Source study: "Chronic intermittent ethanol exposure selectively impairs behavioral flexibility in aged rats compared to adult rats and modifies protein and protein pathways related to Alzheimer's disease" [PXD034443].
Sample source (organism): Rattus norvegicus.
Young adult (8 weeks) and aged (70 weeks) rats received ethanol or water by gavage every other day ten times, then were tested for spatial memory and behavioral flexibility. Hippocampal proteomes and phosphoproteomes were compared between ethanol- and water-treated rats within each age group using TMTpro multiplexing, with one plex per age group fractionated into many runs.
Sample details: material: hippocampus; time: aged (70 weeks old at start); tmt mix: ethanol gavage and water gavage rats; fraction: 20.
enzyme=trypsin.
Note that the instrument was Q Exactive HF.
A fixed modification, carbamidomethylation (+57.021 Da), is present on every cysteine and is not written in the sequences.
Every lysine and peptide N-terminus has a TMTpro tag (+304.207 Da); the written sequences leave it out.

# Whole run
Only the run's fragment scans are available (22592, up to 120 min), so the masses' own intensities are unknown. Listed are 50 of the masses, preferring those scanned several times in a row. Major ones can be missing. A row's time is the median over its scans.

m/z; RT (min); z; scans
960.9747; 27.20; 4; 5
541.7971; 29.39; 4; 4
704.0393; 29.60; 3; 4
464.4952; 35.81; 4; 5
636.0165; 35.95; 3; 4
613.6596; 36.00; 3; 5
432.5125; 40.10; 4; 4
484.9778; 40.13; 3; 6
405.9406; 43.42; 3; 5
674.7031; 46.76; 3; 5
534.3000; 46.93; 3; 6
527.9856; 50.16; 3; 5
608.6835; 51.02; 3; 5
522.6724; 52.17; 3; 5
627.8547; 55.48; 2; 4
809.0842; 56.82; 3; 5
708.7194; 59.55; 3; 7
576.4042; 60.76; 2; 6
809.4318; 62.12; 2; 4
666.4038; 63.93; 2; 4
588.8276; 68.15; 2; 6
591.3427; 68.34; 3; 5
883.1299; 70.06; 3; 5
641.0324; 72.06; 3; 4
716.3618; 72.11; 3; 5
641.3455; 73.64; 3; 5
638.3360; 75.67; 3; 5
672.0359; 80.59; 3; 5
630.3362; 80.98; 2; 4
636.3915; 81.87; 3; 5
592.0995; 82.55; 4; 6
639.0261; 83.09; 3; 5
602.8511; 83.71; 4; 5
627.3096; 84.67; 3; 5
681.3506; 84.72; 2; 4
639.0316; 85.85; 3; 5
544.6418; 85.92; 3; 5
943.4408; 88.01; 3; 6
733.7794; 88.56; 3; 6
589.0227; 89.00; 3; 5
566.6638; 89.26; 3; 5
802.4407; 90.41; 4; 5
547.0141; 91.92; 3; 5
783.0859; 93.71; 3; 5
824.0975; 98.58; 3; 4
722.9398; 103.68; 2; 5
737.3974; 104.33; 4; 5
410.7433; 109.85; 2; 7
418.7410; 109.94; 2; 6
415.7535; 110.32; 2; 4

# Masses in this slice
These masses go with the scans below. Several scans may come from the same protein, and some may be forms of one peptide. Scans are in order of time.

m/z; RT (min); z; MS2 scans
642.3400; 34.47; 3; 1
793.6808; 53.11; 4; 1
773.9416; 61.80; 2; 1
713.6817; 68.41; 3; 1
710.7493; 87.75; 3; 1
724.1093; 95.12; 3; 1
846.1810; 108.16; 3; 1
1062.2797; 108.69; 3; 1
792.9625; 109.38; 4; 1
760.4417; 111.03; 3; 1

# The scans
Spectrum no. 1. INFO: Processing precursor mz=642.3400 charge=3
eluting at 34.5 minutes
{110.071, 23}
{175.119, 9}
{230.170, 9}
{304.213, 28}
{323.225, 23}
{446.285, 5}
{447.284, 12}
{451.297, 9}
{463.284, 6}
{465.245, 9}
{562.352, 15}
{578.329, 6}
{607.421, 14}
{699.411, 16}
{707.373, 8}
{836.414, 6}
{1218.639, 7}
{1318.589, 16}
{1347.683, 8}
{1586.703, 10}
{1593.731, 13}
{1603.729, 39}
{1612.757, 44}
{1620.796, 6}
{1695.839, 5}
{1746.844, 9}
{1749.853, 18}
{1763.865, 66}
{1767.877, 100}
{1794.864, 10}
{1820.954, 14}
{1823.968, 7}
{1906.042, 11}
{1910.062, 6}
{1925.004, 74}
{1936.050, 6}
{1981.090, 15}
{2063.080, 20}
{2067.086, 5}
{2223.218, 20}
Peak annotations: 175.119 (y1), 607.421 (y2), 304.213 (y2++), 1218.639 (y8), 1347.683 (y9), 465.245 (b1), 578.329 (b2), 707.373 (b3), 836.414 (b4), 1318.589 (b9), 1925.004 (precursor)
Assignment: CLEEN(-nh3)NGVDKR
Chance of being right: 0.35
Alternatives: CLEENN(-nh3)GVDKR (0.35)
The site of the modification is ambiguous.
From: Excitatory amino acid transporter 1 (Slc1a3, P24942), if the peptide is right

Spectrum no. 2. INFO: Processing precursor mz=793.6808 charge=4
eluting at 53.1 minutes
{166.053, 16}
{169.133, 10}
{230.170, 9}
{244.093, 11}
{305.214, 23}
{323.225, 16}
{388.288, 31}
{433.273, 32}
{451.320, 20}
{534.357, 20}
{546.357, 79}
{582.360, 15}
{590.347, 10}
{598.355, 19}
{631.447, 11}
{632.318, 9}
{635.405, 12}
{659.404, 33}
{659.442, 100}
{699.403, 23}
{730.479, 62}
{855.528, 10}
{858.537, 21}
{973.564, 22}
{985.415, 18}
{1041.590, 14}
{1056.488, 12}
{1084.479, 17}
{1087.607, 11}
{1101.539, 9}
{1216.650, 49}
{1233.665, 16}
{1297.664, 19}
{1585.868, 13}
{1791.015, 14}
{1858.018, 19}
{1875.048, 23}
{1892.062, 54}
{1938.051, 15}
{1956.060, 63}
Peak annotations: 166.053 (y1), 598.355 (y2), 699.403 (y3), 1101.539 (y7), 1297.664 (y9), 1956.060 (y12), 433.273 (b1), 546.357 (b2), 659.442 (b3), 730.479 (b4), 858.537 (b5), 973.564 (b6), 1087.607 (b7), 1216.650 (b8), 1875.048 (b11), 534.357 (y2-CH4SO), 635.405 (y3-CH4SO), 1233.665 (y9-CH4SO), 1892.062 (y12-CH4SO), 1938.051 (y12-H2O), 1858.018 (b11-NH3), 631.447 (a3), 244.093 (int QD), 659.404 (int PEK), 855.528 (int PEKPV), 305.214 (intact tag)
Assignment: QLIAQDNEPEKPVADSETKM(ox)
Chance of being right: 0.99
Alternatives: nothing close
From: Excitatory amino acid transporter 1 (Slc1a3, P24942)

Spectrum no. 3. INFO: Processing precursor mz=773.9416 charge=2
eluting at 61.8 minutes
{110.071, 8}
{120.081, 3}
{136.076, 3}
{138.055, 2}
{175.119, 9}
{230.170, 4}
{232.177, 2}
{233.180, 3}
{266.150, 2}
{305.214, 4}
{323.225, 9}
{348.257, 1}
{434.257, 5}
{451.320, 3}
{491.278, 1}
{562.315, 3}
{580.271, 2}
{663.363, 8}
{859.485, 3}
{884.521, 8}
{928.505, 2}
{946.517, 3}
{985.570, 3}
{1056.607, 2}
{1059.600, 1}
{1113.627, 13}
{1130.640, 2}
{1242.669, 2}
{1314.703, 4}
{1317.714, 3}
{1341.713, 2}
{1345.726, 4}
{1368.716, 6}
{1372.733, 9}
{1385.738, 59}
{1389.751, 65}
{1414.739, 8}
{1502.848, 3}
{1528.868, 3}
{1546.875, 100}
Peak annotations: 175.119 (y1), 884.521 (y8), 985.570 (y9), 1056.607 (y10), 1113.627 (y11), 434.257 (b1), 491.278 (b2), 562.315 (b3), 663.363 (b4), 859.485 (b6), 946.517 (b7), 1059.600 (b8), 1130.640 (b9), 928.505 (b7-H2O), 1546.875 (precursor), 305.214 (intact tag)
Assignment: EGATPVSLALER
Chance of being right: 0.99
Alternatives: nothing close
From: A-kinase anchor protein 13 (Akap13, F1M3G7)

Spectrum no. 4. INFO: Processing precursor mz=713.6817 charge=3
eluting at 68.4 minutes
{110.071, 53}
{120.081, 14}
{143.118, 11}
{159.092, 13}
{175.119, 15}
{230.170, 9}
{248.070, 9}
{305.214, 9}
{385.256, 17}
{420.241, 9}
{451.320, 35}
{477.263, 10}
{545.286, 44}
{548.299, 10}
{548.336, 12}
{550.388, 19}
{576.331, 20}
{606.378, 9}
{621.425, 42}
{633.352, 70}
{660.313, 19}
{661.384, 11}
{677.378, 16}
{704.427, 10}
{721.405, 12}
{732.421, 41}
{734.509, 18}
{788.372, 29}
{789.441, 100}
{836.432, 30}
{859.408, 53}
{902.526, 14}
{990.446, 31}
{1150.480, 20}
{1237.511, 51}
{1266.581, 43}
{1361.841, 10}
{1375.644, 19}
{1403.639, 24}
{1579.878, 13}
Peak annotations: 175.119 (y1), 385.256 (y3), 545.286 (y4), 660.313 (y5), 788.372 (y6), 859.408 (y7), 990.446 (y8), 1150.480 (y9), 1237.511 (y10), 420.241 (b1), 477.263 (b2), 576.331 (b3), 633.352 (b4), 732.421 (b5), 789.441 (b6), 902.526 (b7), 548.336 (a3), 704.427 (a5), 248.070 (int SC), 305.214 (intact tag)
Assignment: DGVGVGISCMAQDCPLR
Chance of being right: 0.99
Alternatives: nothing close
From: E3 ubiquitin-protein ligase ARIH2 (Arih2, A0A8I6A0Y1)

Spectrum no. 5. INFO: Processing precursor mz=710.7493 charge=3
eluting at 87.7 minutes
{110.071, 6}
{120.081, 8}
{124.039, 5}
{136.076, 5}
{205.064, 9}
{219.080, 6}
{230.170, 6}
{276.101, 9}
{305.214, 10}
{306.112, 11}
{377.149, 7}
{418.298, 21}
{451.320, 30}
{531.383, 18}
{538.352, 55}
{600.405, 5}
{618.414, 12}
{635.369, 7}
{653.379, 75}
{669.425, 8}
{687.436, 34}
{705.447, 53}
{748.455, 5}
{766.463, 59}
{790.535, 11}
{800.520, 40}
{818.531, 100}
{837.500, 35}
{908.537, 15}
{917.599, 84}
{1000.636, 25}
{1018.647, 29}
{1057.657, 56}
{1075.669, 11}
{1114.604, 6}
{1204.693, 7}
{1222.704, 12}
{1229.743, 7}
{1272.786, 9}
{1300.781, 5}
Peak annotations: 451.320 (y1), 538.352 (y2), 653.379 (y3), 766.463 (y4), 837.500 (y5), 908.537 (y6), 418.298 (b1), 531.383 (b2), 618.414 (b3), 705.447 (b4), 818.531 (b5), 917.599 (b6), 1018.647 (b7), 1075.669 (b8), 1222.704 (b9), 635.369 (y3-H2O), 748.455 (y4-H2O), 600.405 (b3-H2O), 687.436 (b4-H2O), 800.520 (b5-H2O), 1000.636 (b7-H2O), 1057.657 (b8-H2O), 1204.693 (b9-H2O), 1229.743 (b10-CH4SO), 1300.781 (b11-CH4SO), 790.535 (a5), 205.064 (int GM(ox)), 219.080 (int M(ox)A), 276.101 (int GM(ox)A), 306.112 (int TGM(ox)), 377.149 (int TGM(ox)A), 305.214 (intact tag)
Assignment: IISSLVTGM(ox)AALDSK
Chance of being right: 0.99
Alternatives: nothing close
From: Excitatory amino acid transporter 1 (Slc1a3, P24942)

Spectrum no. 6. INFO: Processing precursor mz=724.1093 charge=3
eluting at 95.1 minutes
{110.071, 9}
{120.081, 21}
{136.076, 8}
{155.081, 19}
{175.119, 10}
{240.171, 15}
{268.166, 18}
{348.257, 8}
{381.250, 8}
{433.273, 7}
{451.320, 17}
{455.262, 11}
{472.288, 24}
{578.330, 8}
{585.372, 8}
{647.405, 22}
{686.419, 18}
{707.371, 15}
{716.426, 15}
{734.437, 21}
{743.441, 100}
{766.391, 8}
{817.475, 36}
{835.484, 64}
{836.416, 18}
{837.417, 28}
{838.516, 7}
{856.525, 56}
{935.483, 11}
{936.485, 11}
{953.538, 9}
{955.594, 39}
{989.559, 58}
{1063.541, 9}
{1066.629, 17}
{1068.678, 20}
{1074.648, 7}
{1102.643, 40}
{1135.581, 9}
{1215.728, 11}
Peak annotations: 175.119 (y1), 472.288 (y4), 585.372 (y5), 686.419 (y6), 743.441 (y7), 856.525 (y8), 955.594 (y9), 1068.678 (y10), 433.273 (b1), 647.405 (b3), 734.437 (b4), 835.484 (b5), 989.559 (b7), 1102.643 (b8), 1215.728 (b9), 455.262 (y4-NH3), 838.516 (y8-H2O), 716.426 (b4-H2O), 817.475 (b5-H2O), 1074.648 (a8), 155.081 (int PG), 268.166 (int PGI), 381.250 (int PGII)
Assignment: QTLSTPGIIVLGTIPISR
Chance of being right: 0.99
Alternatives: nothing close
From: Nucleoside-triphosphatase, cancer-related (Ntpcr, A0A8I6GIM3)

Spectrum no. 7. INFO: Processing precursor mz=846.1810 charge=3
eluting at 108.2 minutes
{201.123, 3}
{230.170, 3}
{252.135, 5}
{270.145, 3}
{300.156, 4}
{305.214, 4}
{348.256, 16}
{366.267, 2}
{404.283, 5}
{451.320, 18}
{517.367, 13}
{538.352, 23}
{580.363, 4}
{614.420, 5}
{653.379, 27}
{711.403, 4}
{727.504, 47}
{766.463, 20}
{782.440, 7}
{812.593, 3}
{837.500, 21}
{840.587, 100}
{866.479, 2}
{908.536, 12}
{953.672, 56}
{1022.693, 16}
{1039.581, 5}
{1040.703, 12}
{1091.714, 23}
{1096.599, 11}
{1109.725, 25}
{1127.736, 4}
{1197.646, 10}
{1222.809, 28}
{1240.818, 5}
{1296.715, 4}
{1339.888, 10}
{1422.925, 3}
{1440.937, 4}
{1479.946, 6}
Relative to scan 5, this peptide measures about 406.30 Da heavier. Recurring here: scan 5's y1, y2, y3, y4, y5 and y6.
Peak annotations: 451.320 (y1), 538.352 (y2), 653.379 (y3), 766.463 (y4), 837.500 (y5), 908.536 (y6), 1039.581 (y7), 1096.599 (y8), 1197.646 (y9), 1296.715 (y10), 404.283 (b1), 517.367 (b2), 614.420 (b3), 727.504 (b4), 840.587 (b5), 953.672 (b6), 1040.703 (b7), 1127.736 (b8), 1240.818 (b9), 1339.888 (b10), 1440.937 (b11), 1022.693 (b7-H2O), 1109.725 (b8-H2O), 1222.809 (b9-H2O), 1422.925 (b11-H2O), 1479.946 (b12-H2O), 812.593 (a5), 201.123 (int IS), 300.156 (int ALD), 305.214 (intact tag)
Assignment: VLPLIISSLVTGMAALDSK
Chance of being right: 0.99
Alternatives: nothing close
From: Excitatory amino acid transporter 1 (Slc1a3, P24942)

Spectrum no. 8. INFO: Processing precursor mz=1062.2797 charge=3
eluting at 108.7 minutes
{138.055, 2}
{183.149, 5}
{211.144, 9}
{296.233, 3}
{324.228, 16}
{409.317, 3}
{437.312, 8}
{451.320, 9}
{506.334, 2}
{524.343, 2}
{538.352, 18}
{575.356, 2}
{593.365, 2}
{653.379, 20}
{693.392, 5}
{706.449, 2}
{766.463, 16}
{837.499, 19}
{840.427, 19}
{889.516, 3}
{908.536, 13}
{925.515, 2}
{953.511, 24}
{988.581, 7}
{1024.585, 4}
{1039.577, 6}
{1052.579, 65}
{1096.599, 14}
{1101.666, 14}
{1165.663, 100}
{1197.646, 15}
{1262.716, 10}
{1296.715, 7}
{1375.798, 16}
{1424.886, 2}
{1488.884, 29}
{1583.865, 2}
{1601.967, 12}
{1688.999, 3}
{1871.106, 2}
Against scan 5, this peptide measures about 1054.59 Da heavier. The peaks in common include that scan's y1, y2, y3, y4, y5 and y6.
Peak annotations: 451.320 (y1), 538.352 (y2), 653.379 (y3), 766.463 (y4), 837.499 (y5), 908.536 (y6), 1039.577 (y7), 1096.599 (y8), 1197.646 (y9), 1296.715 (y10), 1583.865 (y13), 693.392 (b3), 840.427 (b4), 953.511 (b5), 1052.579 (b6), 1165.663 (b7), 1262.716 (b8), 1375.798 (b9), 1488.884 (b10), 1601.967 (b11), 1688.999 (b12), 889.516 (b5-CH4SO), 988.581 (b6-CH4SO), 1101.666 (b7-CH4SO), 1424.886 (b10-CH4SO), 1871.106 (b14-H2O), 925.515 (a5), 1024.585 (a6), 183.149 (int LP-CO), 211.144 (int LP), 324.228 (int LPL), 437.312 (int LPLI), 524.343 (int PLIIS)
Assignment: M(ox)LQM(ox)LVLPLIISSLVTGMAALDSK
Chance of being right: 0.99
Alternatives: nothing close
From: Excitatory amino acid transporter 1 (Slc1a3, P24942)

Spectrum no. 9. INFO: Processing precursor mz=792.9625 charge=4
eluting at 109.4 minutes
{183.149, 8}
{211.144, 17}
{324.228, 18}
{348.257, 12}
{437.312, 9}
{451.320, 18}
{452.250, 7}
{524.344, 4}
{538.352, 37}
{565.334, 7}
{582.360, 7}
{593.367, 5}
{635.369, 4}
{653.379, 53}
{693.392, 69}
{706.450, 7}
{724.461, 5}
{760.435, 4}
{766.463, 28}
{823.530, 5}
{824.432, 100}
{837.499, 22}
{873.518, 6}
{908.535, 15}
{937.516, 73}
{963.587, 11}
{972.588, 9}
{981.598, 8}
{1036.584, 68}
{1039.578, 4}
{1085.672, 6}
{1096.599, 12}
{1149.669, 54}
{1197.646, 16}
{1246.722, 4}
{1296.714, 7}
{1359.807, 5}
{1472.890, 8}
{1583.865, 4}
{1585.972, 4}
Compared with scan 8, this peptide measures about 16.00 Da lighter. The peaks in common include scan 8's y4, y5, y6, y7, y8, y9, y10 and y13. Shifted by that mass: scan 8's b4 to 824.432, b5 to 937.516, b6 to 1036.584, b7 to 1149.669, b8 to 1246.722.
Peak annotations: 451.320 (y1), 538.352 (y2), 653.379 (y3), 766.463 (y4), 837.499 (y5), 908.535 (y6), 1039.578 (y7), 1096.599 (y8), 1197.646 (y9), 1296.714 (y10), 1583.865 (y13), 452.250 (b1), 565.334 (b2), 693.392 (b3), 824.432 (b4), 937.516 (b5), 1036.584 (b6), 1149.669 (b7), 1246.722 (b8), 1359.807 (b9), 1472.890 (b10), 1585.972 (b11), 635.369 (y3-H2O), 760.435 (b4-CH4SO), 873.518 (b5-CH4SO), 972.588 (b6-CH4SO), 1085.672 (b7-CH4SO), 183.149 (int LP-CO), 211.144 (int LP), 324.228 (int LPL), 437.312 (int LPLI), 524.344 (int PLIIS)
Assignment: M(ox)LQMLVLPLIISSLVTGMAALDSK
Chance of being right: 0.99
Alternatives: nothing close
From: Excitatory amino acid transporter 1 (Slc1a3, P24942)

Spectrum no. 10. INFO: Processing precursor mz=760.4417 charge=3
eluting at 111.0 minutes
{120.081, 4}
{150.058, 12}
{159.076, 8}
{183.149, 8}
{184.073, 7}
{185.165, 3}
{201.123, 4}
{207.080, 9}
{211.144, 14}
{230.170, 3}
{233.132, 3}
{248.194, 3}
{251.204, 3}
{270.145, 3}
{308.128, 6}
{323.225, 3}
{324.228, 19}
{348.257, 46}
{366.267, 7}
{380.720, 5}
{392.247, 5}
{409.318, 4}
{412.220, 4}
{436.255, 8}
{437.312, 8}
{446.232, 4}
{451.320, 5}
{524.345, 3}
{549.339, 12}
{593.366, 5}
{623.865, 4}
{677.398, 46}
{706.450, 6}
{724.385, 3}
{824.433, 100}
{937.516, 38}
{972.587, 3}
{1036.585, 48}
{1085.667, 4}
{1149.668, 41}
Compared with scan 9, the neutral mass is about 889.52 Da lighter. The peaks in common include that scan's b4, b5, b6 and b7. Moved by the same mass: that scan's y7 to 150.058 (y1 here), y8 to 207.080 (y2 here), y9 to 308.128 (y3 here).
Peak annotations: 150.058 (y1), 207.080 (y2), 308.128 (y3), 436.255 (b1), 549.339 (b2), 677.398 (b3), 824.433 (b4), 937.516 (b5), 1036.585 (b6), 1149.668 (b7), 972.587 (b6-CH4SO), 1085.667 (b7-CH4SO), 159.076 (int TG), 183.149 (int LP-CO), 201.123 (int IS), 211.144 (int LP), 324.228 (int LPL), 437.312 (int LPLI), 524.345 (int PLIIS)
Assignment: MLQM(ox)LVLPLIISSLVTGM
Chance of being right: 0.99
Alternatives: nothing close
From: Excitatory amino acid transporter 1 (Slc1a3, P24942)

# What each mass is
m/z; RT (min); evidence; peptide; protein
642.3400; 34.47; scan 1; CLEEN(-nh3)NGVDKR (only a guess); Slc1a3, if the peptide is right
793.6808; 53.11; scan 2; QLIAQDNEPEKPVADSETKM(ox); Slc1a3
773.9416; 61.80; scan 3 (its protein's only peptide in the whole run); EGATPVSLALER; Akap13 (rests on one peptide)
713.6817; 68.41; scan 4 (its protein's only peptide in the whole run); DGVGVGISCMAQDCPLR; Arih2 (rests on one peptide)
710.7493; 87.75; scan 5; IISSLVTGM(ox)AALDSK; Slc1a3
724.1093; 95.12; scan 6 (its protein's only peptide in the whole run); QTLSTPGIIVLGTIPISR; Ntpcr (rests on one peptide)
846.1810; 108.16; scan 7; VLPLIISSLVTGMAALDSK; Slc1a3
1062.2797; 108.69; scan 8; M(ox)LQM(ox)LVLPLIISSLVTGMAALDSK; Slc1a3
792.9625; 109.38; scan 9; M(ox)LQMLVLPLIISSLVTGMAALDSK; Slc1a3
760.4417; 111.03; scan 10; MLQM(ox)LVLPLIISSLVTGM; Slc1a3

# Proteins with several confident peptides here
- Scans 2, 5, 7, 8, 9 and 10: 5 peptides of Excitatory amino acid transporter 1 (Slc1a3, P24942). These scans cover residues 91-114 and 524-543 of its 543 residues. Scan 1 may belong here too.